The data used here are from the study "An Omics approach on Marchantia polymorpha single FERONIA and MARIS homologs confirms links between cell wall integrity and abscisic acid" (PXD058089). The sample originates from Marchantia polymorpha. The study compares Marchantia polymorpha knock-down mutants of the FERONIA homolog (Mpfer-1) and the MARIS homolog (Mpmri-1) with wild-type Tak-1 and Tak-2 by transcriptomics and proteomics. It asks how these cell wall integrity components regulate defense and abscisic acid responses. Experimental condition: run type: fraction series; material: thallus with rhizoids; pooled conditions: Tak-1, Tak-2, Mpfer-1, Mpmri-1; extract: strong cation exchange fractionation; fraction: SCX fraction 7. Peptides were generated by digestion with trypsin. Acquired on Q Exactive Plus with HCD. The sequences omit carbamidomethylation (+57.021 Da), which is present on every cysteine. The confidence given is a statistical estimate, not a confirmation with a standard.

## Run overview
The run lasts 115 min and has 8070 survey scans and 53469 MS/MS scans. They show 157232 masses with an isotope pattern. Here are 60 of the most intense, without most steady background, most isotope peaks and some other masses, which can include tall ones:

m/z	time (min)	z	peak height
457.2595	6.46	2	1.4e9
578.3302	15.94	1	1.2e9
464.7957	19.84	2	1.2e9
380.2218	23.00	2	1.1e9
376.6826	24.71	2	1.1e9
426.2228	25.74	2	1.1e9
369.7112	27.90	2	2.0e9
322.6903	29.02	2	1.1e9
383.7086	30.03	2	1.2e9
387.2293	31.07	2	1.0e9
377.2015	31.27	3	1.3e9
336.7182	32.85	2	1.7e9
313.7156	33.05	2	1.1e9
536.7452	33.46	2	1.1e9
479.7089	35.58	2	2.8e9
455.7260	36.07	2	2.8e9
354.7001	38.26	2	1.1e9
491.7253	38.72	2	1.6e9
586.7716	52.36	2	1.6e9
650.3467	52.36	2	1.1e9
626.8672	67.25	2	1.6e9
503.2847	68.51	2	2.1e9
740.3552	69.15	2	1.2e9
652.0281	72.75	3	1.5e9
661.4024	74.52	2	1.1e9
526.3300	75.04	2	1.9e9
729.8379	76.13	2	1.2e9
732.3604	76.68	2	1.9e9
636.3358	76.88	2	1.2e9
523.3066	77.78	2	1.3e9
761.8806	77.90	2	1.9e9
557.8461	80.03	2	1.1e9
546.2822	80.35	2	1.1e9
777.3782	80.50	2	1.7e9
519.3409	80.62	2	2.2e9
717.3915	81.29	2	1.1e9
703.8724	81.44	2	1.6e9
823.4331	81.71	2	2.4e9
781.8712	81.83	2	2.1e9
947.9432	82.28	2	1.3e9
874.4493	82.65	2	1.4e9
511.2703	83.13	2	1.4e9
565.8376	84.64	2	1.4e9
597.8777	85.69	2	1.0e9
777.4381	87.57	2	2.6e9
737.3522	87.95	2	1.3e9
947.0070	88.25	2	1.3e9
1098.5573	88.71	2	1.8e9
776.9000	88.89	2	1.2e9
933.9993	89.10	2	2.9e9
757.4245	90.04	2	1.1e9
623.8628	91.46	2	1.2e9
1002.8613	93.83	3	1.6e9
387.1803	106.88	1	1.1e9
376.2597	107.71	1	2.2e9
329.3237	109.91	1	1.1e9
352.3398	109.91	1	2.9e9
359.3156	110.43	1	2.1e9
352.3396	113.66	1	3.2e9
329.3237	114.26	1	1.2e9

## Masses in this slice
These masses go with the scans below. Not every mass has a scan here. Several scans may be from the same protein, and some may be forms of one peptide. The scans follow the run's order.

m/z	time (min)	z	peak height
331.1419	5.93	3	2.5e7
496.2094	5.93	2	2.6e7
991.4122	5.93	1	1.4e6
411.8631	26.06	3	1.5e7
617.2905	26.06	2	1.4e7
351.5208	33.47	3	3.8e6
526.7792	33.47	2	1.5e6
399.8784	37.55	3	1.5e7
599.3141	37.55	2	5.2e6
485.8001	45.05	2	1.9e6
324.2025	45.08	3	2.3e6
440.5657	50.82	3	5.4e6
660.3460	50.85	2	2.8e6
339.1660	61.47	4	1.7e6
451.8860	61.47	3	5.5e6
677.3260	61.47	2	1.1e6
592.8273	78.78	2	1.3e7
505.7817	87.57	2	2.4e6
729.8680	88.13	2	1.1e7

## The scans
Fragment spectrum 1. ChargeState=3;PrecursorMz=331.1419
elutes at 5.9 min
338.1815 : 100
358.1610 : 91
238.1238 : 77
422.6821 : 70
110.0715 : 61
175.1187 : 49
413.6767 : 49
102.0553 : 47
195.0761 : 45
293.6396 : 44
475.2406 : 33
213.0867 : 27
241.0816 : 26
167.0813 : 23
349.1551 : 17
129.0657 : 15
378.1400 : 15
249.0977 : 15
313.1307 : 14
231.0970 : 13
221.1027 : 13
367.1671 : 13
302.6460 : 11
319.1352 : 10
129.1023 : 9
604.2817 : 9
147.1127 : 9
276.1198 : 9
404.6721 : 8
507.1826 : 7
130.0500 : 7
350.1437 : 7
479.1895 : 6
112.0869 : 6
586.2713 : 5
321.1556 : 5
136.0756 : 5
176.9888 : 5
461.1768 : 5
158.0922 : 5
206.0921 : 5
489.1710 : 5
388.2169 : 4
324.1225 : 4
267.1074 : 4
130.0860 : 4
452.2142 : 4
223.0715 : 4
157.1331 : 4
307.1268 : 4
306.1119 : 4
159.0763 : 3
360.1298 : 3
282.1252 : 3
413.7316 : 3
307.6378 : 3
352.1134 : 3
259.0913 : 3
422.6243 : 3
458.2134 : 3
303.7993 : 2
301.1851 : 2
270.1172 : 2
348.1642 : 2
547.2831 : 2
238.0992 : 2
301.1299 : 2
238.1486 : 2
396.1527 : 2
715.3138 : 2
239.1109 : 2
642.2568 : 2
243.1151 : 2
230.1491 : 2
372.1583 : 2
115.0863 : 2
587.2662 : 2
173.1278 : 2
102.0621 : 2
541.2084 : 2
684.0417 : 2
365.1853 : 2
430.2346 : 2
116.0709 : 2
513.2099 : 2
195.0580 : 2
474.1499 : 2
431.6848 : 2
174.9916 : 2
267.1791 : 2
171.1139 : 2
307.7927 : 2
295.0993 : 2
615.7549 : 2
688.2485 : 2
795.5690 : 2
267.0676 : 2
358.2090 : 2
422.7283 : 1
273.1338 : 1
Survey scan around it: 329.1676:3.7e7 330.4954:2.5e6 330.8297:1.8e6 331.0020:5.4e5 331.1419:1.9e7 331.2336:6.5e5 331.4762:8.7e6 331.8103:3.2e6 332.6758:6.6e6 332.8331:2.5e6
Candidates:
1. EEEEHYR - 99%
Fragment assignments: y1 175.1187, y2 338.1815, y3 475.2406, y3++ 238.1238, y4 604.2817, y4++ 302.6460, y5++ 367.1671, y6++ 431.6848, b2 259.0913, y1-NH3 158.0922, y2-NH3 321.1556, y3-NH3 458.2134, y4-H2O 586.2713, y4-H2O++ 293.6396, y5-H2O 715.3138, y5-H2O++ 358.1610, y6-H2O++ 422.6821, b2-H2O 241.0816, a1 102.0553, a2 231.0970, int EH-H2O 249.0977, int EH 267.1074, int HY-CO 273.1338, int HY 301.1299, int EEH-H2O 378.1400, int EEH 396.1527, H immonium 110.0715, R-NH3 immonium 112.0869, Y immonium 136.0756

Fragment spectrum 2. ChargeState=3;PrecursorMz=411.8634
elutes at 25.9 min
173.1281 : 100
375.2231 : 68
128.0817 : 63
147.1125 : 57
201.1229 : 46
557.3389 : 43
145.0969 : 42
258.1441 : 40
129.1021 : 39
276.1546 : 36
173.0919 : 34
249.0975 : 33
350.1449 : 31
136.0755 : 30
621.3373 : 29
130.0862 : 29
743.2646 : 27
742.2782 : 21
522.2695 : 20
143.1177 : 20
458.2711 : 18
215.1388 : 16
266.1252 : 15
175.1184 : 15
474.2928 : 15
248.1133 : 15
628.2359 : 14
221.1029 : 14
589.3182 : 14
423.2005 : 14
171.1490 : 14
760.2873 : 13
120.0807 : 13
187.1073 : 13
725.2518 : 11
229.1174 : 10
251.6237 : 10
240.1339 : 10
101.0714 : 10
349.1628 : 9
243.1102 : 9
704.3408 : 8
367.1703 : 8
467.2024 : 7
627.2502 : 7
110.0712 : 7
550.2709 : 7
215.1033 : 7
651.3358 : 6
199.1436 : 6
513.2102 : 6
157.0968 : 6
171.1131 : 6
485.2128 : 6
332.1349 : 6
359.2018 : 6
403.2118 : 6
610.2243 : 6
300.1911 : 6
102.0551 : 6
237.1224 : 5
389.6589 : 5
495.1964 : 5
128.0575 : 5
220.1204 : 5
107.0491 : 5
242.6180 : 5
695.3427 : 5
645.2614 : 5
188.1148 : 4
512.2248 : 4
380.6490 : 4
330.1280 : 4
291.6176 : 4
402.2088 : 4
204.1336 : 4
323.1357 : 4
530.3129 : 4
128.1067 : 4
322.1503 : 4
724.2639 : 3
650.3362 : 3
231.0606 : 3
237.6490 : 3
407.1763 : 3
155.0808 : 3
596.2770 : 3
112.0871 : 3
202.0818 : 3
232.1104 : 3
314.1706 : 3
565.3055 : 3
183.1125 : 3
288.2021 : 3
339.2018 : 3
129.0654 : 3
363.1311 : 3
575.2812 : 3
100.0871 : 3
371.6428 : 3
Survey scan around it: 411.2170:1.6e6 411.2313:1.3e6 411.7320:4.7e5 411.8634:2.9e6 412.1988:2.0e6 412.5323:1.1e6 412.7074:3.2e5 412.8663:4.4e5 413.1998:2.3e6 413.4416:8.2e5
Candidates:
1. QHTYDDVVEK - 99%
Fragment assignments: y1 147.1125, y2 276.1546, y3 375.2231, y3++ 188.1148, y4 474.2928, y4++ 237.6490, y5 589.3182, y6 704.3408, b2 266.1252, b3 367.1703, b5 645.2614, b5++ 323.1357, b6 760.2873, b6++ 380.6490, y1-H2O 129.1021, y1-NH3 130.0862, y2-H2O 258.1441, b2-H2O 248.1133, b2-NH3 249.0975, b3-H2O 349.1628, b3-NH3 350.1449, b4-H2O 512.2248, b4-NH3 513.2102, b5-H2O 627.2502, b5-NH3 628.2359, b6-H2O 742.2782, b6-NH3 743.2646, b6-H2O++ 371.6428, a1 101.0714, int VV-CO 171.1490, int DV-CO 187.1073, int VV 199.1436, int VE-CO 201.1229, int DV 215.1033, int VE 229.1174, int DD 231.0606, int DVV 314.1706, int DDV 330.1280, E immonium 102.0551, H immonium 110.0712, Y immonium 136.0755

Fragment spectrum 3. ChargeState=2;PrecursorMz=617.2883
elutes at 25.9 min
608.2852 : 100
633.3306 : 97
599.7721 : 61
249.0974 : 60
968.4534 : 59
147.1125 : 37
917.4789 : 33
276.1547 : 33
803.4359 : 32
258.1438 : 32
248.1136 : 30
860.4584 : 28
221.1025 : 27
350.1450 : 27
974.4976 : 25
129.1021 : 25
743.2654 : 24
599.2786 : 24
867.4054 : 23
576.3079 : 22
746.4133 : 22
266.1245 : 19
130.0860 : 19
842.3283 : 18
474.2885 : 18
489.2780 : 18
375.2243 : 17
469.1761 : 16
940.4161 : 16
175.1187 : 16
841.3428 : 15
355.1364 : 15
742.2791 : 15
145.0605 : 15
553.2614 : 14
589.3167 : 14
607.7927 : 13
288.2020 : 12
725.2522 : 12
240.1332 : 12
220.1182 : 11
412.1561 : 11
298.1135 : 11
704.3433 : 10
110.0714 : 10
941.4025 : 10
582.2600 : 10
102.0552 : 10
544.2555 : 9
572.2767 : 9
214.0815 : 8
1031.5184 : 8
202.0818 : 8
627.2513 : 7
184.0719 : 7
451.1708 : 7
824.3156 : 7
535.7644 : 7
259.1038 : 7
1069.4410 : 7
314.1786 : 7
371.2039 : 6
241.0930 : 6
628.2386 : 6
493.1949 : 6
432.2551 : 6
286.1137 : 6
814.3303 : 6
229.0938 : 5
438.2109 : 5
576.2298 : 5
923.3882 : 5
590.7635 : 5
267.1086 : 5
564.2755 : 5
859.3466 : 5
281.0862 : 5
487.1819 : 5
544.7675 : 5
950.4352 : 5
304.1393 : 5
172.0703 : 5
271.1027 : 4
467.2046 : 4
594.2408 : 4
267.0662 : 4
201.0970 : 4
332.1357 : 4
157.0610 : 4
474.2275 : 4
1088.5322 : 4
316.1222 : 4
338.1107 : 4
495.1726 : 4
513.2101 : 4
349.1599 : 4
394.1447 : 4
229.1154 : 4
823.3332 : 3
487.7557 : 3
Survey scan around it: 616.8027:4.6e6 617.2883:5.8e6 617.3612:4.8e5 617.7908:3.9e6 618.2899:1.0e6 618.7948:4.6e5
Same neutral mass as scan 2, at another charge and at about the same time. The peaks in common include that scan's b2, y1, y2, y3, y4, y5 and y6.
Candidates:
1. QHTYDDVVEK - 99%
Fragment assignments: y1 147.1125, y2 276.1547, y3 375.2243, y4 474.2885, y5 589.3167, y6 704.3433, y7 867.4054, y8 968.4534, y9++ 553.2614, b2 266.1245, b7 859.3466, y1-H2O 129.1021, y1-NH3 130.0860, y2-H2O 258.1438, y8-H2O 950.4352, y9-H2O++ 544.2555, b2-H2O 248.1136, b2-NH3 249.0974, b3-H2O 349.1599, b3-NH3 350.1450, b4-NH3 513.2101, b5-H2O 627.2513, b5-NH3 628.2386, b6-H2O 742.2791, b6-NH3 743.2654, b7-H2O 841.3428, b7-NH3 842.3283, b8-H2O 940.4161, b8-NH3 941.4025, precursor-H2O++ 608.2852, int VE 229.1154, int YDDV 493.1949, int TYDD 495.1726, E immonium 102.0552, H immonium 110.0714

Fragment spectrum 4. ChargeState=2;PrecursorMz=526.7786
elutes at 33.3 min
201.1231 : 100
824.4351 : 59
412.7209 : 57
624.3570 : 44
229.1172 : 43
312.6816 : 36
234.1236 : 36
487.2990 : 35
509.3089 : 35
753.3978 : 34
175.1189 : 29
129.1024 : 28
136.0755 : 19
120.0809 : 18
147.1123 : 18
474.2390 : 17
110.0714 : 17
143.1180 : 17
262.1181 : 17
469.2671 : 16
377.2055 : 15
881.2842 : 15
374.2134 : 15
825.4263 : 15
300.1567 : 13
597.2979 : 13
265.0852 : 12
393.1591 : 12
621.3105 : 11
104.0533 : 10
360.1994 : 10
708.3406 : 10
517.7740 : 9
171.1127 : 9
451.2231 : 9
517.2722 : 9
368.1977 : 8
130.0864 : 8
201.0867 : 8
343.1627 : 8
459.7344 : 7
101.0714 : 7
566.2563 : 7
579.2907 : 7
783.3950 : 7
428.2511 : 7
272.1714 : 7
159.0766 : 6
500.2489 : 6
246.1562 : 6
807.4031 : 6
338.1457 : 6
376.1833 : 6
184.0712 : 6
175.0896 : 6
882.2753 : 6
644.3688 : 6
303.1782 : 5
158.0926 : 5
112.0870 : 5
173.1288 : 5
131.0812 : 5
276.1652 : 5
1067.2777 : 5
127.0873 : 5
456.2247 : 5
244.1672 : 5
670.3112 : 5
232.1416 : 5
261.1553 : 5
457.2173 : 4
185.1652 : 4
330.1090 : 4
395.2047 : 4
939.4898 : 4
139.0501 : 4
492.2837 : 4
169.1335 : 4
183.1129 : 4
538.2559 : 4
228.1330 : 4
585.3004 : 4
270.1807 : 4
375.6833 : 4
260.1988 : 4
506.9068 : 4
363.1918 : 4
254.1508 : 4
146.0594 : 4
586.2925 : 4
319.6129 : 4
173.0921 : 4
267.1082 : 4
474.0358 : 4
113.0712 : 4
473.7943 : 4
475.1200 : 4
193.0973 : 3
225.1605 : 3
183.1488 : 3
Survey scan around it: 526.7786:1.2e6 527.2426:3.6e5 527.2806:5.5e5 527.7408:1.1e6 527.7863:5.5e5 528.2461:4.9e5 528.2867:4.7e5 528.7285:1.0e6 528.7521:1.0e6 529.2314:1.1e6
Candidates:
1. DIAEHLQAR - 99%
Fragment assignments: y1 175.1189, y2 246.1562, y3 374.2134, y4 487.2990, y5 624.3570, y5++ 312.6816, y6 753.3978, y6++ 377.2055, y7 824.4351, y7++ 412.7209, y8++ 469.2671, b2 229.1172, b3 300.1567, b5 566.2563, b7 807.4031, y1-NH3 158.0926, y6-H2O++ 368.1977, a2 201.1231, precursor-H2O++ 517.7740, int AE-CO 173.0921, int AE 201.0867, int EH 267.1082, int AEH 338.1457, Q immonium 101.0714, H immonium 110.0714, R-NH3 immonium 112.0870

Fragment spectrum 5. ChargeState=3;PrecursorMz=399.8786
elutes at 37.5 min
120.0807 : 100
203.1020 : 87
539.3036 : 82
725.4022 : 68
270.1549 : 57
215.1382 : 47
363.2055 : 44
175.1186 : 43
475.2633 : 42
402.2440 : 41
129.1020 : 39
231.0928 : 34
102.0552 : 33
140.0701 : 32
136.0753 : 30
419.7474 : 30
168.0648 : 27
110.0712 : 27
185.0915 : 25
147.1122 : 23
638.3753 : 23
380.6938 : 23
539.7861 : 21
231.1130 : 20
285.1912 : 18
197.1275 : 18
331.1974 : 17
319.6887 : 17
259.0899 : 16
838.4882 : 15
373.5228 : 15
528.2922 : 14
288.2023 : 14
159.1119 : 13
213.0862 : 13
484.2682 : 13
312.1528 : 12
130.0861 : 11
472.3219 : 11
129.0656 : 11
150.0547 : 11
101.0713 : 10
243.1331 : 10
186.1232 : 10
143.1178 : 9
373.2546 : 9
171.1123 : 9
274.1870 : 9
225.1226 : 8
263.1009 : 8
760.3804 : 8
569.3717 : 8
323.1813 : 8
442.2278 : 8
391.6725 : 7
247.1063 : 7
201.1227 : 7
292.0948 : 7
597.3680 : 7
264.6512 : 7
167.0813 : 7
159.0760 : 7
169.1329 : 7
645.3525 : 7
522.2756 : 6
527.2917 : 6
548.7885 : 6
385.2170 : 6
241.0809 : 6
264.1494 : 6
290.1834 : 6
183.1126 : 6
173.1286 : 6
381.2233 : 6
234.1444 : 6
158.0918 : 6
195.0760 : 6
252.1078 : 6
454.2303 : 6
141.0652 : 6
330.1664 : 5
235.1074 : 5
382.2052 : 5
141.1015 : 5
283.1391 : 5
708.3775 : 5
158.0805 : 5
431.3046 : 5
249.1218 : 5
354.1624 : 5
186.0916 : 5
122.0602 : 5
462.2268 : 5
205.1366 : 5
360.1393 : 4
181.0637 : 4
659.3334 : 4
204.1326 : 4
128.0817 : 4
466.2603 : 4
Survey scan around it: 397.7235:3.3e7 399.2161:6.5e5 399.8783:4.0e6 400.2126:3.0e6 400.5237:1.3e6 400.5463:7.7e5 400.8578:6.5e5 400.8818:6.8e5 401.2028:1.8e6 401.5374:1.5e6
Candidates:
1. TEELSVHNIR - 99%
Fragment assignments: y1 175.1186, y2 288.2023, y3 402.2440, y4 539.3036, y4++ 270.1549, y5 638.3753, y5++ 319.6887, y6 725.4022, y6++ 363.2055, y7 838.4882, y7++ 419.7474, y8++ 484.2682, y8+++ 323.1813, y9++ 548.7885, b3 360.1393, y1-NH3 158.0918, y3-NH3 385.2170, y4-NH3 522.2756, y6-NH3 708.3775, y8-H2O++ 475.2633, y9-H2O++ 539.7861, b2-H2O 213.0862, a2 203.1020, int LS-CO 173.1286, int LS-H2O 183.1126, int LS 201.1227, int EL-CO 215.1382, int EL-H2O 225.1226, int EE-H2O 241.0809, int EL 243.1331, int HN 252.1078, int EE 259.0899, int ELS-H2O 312.1528, int ELS 330.1664, E immonium 102.0552, H immonium 110.0712

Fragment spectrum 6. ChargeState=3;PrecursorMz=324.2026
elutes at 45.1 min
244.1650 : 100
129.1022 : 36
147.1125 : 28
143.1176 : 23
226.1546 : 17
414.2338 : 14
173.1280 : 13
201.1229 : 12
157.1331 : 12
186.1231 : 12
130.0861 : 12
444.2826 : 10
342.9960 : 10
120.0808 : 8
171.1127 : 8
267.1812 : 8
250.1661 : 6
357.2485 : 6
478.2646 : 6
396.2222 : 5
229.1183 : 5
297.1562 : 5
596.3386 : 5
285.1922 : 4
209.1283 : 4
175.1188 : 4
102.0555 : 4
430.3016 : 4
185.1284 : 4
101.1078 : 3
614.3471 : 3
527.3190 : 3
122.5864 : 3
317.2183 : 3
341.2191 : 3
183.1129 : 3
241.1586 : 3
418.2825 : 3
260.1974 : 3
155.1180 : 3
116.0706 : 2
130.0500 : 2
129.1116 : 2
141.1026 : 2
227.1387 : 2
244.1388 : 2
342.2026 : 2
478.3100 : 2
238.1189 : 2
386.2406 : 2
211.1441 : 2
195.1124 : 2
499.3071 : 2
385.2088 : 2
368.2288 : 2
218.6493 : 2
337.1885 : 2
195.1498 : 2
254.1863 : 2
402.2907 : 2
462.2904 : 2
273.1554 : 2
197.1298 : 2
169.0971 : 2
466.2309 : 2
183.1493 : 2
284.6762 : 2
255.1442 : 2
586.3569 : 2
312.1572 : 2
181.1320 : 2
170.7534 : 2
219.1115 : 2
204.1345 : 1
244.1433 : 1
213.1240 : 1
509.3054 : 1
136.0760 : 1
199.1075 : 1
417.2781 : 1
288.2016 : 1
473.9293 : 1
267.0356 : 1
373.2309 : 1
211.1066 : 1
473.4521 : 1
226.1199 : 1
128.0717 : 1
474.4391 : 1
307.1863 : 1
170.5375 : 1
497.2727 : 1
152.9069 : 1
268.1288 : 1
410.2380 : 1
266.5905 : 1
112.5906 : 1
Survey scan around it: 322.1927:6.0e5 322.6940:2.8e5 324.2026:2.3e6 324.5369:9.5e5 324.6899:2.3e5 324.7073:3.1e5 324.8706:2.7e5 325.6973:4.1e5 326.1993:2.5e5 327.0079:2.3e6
Candidates:
1. GKVELSIPK - 99%
Fragment assignments: y1 147.1125, y2 244.1650, y2++ 122.5864, y3 357.2485, y4 444.2826, b2 186.1231, b3 285.1922, b4 414.2338, b5 527.3190, b6 614.3471, y1-H2O 129.1022, y1-NH3 130.0861, y2-H2O 226.1546, y2-NH3 227.1387, b2-NH3 169.0971, b3-H2O 267.1812, b4-H2O 396.2222, b4-NH3++ 199.1075, b5-H2O 509.3054, b6-H2O 596.3386, a4 386.2406, a6 586.3569, int LS-CO 173.1280, int LS-H2O 183.1129, int IP-CO 183.1493, int LS 201.1229, int VE-H2O 211.1066, int IP 211.1441, int VE 229.1183, int VEL 342.2026, K immonium 101.1078, E immonium 102.0555

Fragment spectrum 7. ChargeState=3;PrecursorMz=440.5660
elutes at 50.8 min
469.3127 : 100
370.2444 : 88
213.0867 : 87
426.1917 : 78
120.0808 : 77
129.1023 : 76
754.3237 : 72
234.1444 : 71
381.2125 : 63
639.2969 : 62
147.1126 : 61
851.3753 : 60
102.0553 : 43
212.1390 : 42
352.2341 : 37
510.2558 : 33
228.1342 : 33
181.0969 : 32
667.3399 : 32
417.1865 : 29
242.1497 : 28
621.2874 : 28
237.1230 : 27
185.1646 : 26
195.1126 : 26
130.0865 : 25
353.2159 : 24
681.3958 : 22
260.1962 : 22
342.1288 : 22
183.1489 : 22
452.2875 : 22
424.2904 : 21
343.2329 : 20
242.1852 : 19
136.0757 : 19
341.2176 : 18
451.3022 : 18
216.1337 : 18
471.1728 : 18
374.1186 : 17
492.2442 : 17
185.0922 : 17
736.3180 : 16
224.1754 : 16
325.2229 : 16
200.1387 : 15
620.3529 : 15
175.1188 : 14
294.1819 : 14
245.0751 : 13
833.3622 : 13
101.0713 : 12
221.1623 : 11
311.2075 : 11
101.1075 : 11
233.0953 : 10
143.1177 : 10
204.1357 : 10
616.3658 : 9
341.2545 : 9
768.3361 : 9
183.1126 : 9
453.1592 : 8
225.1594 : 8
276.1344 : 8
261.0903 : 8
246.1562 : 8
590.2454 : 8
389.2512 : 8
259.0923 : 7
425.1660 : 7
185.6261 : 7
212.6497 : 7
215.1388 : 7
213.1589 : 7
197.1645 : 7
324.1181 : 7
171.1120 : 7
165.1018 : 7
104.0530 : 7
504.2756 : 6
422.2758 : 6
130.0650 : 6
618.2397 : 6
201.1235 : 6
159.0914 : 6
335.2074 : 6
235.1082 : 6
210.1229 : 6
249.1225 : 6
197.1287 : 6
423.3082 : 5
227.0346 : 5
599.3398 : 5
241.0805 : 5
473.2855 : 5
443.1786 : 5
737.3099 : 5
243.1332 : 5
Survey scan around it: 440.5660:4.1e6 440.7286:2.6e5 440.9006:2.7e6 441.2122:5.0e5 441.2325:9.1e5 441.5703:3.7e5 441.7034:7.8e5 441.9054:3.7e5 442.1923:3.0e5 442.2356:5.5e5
Candidates:
1. KLQVPDEEFSK - 99%
Fragment assignments: y1 147.1126, y2 234.1444, y3 381.2125, y4 510.2558, y5 639.2969, y6 754.3237, y7 851.3753, y7++ 426.1917, b2 242.1852, b3 370.2444, b3++ 185.6261, b4 469.3127, b6 681.3958, y1-H2O 129.1023, y1-NH3 130.0865, y2-H2O 216.1337, y4-H2O 492.2442, y5-H2O 621.2874, y6-H2O 736.3180, y7-H2O 833.3622, y7-H2O++ 417.1865, b2-H2O 224.1754, b2-NH3 225.1594, b3-H2O 352.2341, b3-NH3 353.2159, b4-H2O 451.3022, b4-NH3 452.2875, a1 101.1075, int PD-CO 185.0922, int VP 197.1287, int QV-CO 200.1387, int PD 213.0867, int QV 228.1342, int FS 235.1082, int EE-H2O 241.0805, int LQ 242.1497, int DE 245.0751, int EE 259.0923, int PDE-H2O 324.1181, int LQV 341.2176, int PDE 342.1288, int DEE 374.1186, int PDEE 471.1728, int PDEEF 618.2397, Q immonium 101.0713, E immonium 102.0553, F immonium 120.0808

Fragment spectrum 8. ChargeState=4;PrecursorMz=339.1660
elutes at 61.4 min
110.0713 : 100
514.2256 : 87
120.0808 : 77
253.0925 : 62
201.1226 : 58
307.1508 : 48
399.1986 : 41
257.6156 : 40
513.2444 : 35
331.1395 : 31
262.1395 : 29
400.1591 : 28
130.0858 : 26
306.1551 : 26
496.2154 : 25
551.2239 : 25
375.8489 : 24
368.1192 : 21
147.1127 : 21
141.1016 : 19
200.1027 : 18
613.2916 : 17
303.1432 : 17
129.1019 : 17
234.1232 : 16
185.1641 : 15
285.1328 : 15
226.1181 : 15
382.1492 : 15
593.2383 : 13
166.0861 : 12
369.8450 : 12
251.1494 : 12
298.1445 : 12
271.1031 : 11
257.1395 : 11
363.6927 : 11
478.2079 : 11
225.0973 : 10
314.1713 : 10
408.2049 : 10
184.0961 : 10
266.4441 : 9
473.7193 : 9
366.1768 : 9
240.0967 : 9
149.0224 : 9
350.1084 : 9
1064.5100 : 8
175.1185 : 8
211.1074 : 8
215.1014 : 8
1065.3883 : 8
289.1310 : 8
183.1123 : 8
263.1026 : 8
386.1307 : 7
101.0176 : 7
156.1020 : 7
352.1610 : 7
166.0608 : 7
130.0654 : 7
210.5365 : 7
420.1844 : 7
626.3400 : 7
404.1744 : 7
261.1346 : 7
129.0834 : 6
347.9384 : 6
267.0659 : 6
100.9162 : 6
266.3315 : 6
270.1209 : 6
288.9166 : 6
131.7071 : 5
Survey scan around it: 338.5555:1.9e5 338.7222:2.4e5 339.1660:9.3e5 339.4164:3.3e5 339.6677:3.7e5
Candidates:
1. DIHFDLVDHDK - 99%
Fragment assignments: y1 147.1127, y2 262.1395, y3 399.1986, y3++ 200.1027, y4 514.2256, y4++ 257.6156, y5 613.2916, y5++ 307.1508, y6++ 363.6927, y9+++ 375.8489, b3 366.1768, b4 513.2444, y1-H2O 129.1019, y1-NH3 130.0858, y4-H2O 496.2154, y5-H2O++ 298.1445, b2-H2O 211.1074, a2 201.1226, int VD 215.1014, int DH-CO 225.0973, int IH 251.1494, int DH 253.0925, int HF-CO 257.1395, int FD 263.1026, int HF 285.1328, int VDH 352.1610, int DHD 368.1192, int HFD 400.1591, H immonium 110.0713, F immonium 120.0808

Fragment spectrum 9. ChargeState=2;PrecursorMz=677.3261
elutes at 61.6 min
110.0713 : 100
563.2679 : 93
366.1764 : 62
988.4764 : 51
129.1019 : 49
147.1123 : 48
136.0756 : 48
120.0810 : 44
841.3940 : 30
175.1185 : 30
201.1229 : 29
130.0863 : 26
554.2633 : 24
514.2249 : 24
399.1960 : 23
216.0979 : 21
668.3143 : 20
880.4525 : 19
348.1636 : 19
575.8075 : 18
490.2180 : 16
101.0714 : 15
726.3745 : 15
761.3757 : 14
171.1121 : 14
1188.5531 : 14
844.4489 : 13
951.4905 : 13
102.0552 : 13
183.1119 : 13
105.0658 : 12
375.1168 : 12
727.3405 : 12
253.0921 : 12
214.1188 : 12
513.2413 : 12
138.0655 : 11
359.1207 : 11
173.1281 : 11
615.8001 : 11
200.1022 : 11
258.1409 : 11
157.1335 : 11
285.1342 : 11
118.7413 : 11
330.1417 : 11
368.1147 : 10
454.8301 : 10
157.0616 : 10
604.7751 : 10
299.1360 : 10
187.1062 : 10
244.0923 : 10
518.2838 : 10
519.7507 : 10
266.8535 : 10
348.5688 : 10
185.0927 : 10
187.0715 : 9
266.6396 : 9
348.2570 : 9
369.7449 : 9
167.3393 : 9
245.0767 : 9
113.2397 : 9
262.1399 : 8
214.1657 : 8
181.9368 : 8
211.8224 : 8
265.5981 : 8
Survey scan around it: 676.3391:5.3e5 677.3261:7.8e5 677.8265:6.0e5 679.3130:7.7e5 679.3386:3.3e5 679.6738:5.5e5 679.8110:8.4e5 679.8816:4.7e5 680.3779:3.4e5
Same neutral mass as scan 8, at another charge and at about the same time. Recurring here: that scan's b3, b4, y1, y2, y3 and y4.
Candidates:
1. DIHFDLVDHDK - 99%
Fragment assignments: y1 147.1123, y2 262.1399, y3 399.1960, y4 514.2249, y6 726.3745, y7 841.3940, y8 988.4764, y9++ 563.2679, b3 366.1764, b4 513.2413, y1-H2O 129.1019, y1-NH3 130.0863, y9-H2O++ 554.2633, b3-H2O 348.1636, a2 201.1229, precursor-H2O++ 668.3143, int DH 253.0921, int HF 285.1342, H immonium 110.0713, F immonium 120.0810

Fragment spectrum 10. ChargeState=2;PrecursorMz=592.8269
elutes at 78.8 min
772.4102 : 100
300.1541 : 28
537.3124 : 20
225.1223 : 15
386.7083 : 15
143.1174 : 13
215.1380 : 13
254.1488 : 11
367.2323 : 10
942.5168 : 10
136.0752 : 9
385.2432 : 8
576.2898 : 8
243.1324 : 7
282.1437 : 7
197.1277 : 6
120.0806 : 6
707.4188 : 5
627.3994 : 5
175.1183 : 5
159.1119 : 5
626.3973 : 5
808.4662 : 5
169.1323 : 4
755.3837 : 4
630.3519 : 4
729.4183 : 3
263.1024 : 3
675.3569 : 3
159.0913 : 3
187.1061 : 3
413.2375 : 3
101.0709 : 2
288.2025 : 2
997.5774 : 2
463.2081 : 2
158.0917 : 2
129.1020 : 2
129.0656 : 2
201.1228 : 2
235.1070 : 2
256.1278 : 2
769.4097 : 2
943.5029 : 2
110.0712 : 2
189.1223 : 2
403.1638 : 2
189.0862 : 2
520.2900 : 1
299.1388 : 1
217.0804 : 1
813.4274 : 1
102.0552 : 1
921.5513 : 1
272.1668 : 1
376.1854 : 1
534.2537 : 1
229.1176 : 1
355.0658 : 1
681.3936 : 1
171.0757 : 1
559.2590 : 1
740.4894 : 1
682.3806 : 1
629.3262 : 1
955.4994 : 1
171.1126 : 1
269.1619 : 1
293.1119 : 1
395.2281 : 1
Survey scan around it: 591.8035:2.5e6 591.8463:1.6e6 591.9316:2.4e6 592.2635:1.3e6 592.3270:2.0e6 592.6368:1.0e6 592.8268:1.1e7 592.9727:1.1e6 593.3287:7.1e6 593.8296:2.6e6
Candidates:
1. ELGIPVLCQR - 99%
Fragment assignments: y1 175.1183, y3 463.2081, y4 576.2898, y5 675.3569, y6 772.4102, y6++ 386.7083, y8 942.5168, b2 243.1324, b3 300.1541, b4 413.2375, y1-NH3 158.0917, y4-NH3 559.2590, y6-NH3 755.3837, b2-H2O 225.1223, b3-H2O 282.1437, b4-H2O 395.2281, a1 102.0552, a2 215.1380, a4 385.2432, int LG-CO 143.1174, int PV-CO 169.1323, int LG 171.1126, int PV 197.1277, int GIPV 367.2323, Q immonium 101.0709

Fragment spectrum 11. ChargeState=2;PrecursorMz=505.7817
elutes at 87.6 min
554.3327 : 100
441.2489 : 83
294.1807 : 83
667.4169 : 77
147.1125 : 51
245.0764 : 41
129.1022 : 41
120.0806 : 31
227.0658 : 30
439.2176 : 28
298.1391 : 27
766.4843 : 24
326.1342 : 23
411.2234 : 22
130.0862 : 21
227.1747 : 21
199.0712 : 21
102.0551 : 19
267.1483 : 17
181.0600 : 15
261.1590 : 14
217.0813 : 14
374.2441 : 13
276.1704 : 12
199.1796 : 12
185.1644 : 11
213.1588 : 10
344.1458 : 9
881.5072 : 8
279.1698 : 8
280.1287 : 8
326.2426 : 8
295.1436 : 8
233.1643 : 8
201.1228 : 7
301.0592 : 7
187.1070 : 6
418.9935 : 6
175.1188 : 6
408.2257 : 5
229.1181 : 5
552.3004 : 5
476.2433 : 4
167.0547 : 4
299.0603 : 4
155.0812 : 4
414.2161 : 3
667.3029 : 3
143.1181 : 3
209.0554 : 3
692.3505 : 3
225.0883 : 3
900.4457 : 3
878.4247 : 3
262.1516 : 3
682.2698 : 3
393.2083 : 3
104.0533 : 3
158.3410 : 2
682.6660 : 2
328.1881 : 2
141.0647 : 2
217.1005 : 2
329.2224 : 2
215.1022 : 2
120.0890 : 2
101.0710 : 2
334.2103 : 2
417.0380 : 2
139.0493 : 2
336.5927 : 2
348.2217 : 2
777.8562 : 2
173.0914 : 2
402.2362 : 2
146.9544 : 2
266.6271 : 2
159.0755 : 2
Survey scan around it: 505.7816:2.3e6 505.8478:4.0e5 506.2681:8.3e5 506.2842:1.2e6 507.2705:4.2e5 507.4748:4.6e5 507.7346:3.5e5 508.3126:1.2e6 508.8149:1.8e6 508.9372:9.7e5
Candidates:
1. EDVLLFFK - 99%
Fragment assignments: y1 147.1125, y2 294.1807, y3 441.2489, y4 554.3327, y5 667.4169, y5++ 334.2103, y6 766.4843, y7 881.5072, b2 245.0764, b3 344.1458, y1-H2O 129.1022, y1-NH3 130.0862, y2-H2O 276.1704, b2-H2O 227.0658, b3-H2O 326.1342, b4-H2O 439.2176, b5-H2O 552.3004, a1 102.0551, a2 217.0813, int VL-CO 185.1644, int DV-CO 187.1070, int LL-CO 199.1796, int VL 213.1588, int DV 215.1022, int LL 227.1747, int LF-CO 233.1643, int LF 261.1590, int FF-CO 267.1483, int FF 295.1436, int VLL 326.2426, int DVL 328.1881, int LLF 374.2441, int LFF 408.2257, F immonium 120.0806

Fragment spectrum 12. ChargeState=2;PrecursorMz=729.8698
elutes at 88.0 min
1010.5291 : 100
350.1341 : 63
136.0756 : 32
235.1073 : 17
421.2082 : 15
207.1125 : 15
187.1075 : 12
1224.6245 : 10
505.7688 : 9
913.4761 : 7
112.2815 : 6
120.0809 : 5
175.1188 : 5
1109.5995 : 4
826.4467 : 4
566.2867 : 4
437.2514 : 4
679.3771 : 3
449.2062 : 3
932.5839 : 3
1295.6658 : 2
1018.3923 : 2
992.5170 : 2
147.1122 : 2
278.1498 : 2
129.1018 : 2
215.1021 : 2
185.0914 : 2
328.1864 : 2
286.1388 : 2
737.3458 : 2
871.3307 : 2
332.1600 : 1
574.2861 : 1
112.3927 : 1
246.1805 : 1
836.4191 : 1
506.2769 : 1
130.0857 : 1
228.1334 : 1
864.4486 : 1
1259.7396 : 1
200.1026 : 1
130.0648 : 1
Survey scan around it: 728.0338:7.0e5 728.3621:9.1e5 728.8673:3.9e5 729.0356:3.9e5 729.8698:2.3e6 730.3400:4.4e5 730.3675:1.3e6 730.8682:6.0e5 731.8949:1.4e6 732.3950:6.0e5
Candidates:
1. YADVPSFLEYVR - 99%
Fragment assignments: y1 175.1188, y3 437.2514, y5 679.3771, y6 826.4467, y7 913.4761, y8 1010.5291, y8++ 505.7688, y9 1109.5995, y10 1224.6245, y11 1295.6658, b2 235.1073, b3 350.1341, b4 449.2062, y8-H2O 992.5170, a2 207.1125, a4 421.2082, int PS 185.0914, int DV-CO 187.1075, int DV 215.1021, int ADV 286.1388, int PSF 332.1600, int PSFLE 574.2861, int PSFLEY 737.3458, F immonium 120.0809, Y immonium 136.0756

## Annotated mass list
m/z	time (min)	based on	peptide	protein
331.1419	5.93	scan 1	EEEEHYR	ubiquitinyl hydrolase 1 (A0A176W5H6)
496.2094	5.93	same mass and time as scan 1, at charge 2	EEEEHYR	ubiquitinyl hydrolase 1 (A0A176W5H6)
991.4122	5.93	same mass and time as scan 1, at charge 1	EEEEHYR	ubiquitinyl hydrolase 1 (A0A176W5H6)
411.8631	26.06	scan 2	QHTYDDVVEK	ubiquitinyl hydrolase 1 (A0A176W5H6)
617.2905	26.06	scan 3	QHTYDDVVEK	ubiquitinyl hydrolase 1 (A0A176W5H6)
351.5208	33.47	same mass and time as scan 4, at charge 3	DIAEHLQAR	ubiquitinyl hydrolase 1 (A0A176W5H6)
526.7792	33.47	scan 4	DIAEHLQAR	ubiquitinyl hydrolase 1 (A0A176W5H6)
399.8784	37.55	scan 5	TEELSVHNIR	ubiquitinyl hydrolase 1 (A0A176W5H6)
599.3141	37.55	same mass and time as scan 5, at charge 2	TEELSVHNIR	ubiquitinyl hydrolase 1 (A0A176W5H6)
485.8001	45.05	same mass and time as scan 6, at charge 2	GKVELSIPK	ubiquitinyl hydrolase 1 (A0A176W5H6)
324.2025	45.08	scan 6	GKVELSIPK	ubiquitinyl hydrolase 1 (A0A176W5H6)
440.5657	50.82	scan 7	KLQVPDEEFSK	ubiquitinyl hydrolase 1 (A0A176W5H6)
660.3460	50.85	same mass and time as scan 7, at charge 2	KLQVPDEEFSK	ubiquitinyl hydrolase 1 (A0A176W5H6)
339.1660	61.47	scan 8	DIHFDLVDHDK	ubiquitinyl hydrolase 1 (A0A176W5H6)
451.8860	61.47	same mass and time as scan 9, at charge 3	DIHFDLVDHDK	ubiquitinyl hydrolase 1 (A0A176W5H6)
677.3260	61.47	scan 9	DIHFDLVDHDK	ubiquitinyl hydrolase 1 (A0A176W5H6)
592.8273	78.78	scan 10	ELGIPVLCQR	ubiquitinyl hydrolase 1 (A0A176W5H6)
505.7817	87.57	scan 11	EDVLLFFK	ubiquitinyl hydrolase 1 (A0A176W5H6)
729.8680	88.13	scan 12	YADVPSFLEYVR	ubiquitinyl hydrolase 1 (A0A176W5H6)

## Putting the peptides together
- Scans 1, 2, 3, 4, 5, 6, 7, 8, 9, 10, 11 and 12: 10 peptides of ubiquitinyl hydrolase 1 (AXG93_2334s1170, A0A176W5H6). These scans cover residues 544-552, 591-601, 623-632, 699-706, 791-809, 834-843, 922-931, 952-960 and 1054-1064 of its 1131 residues.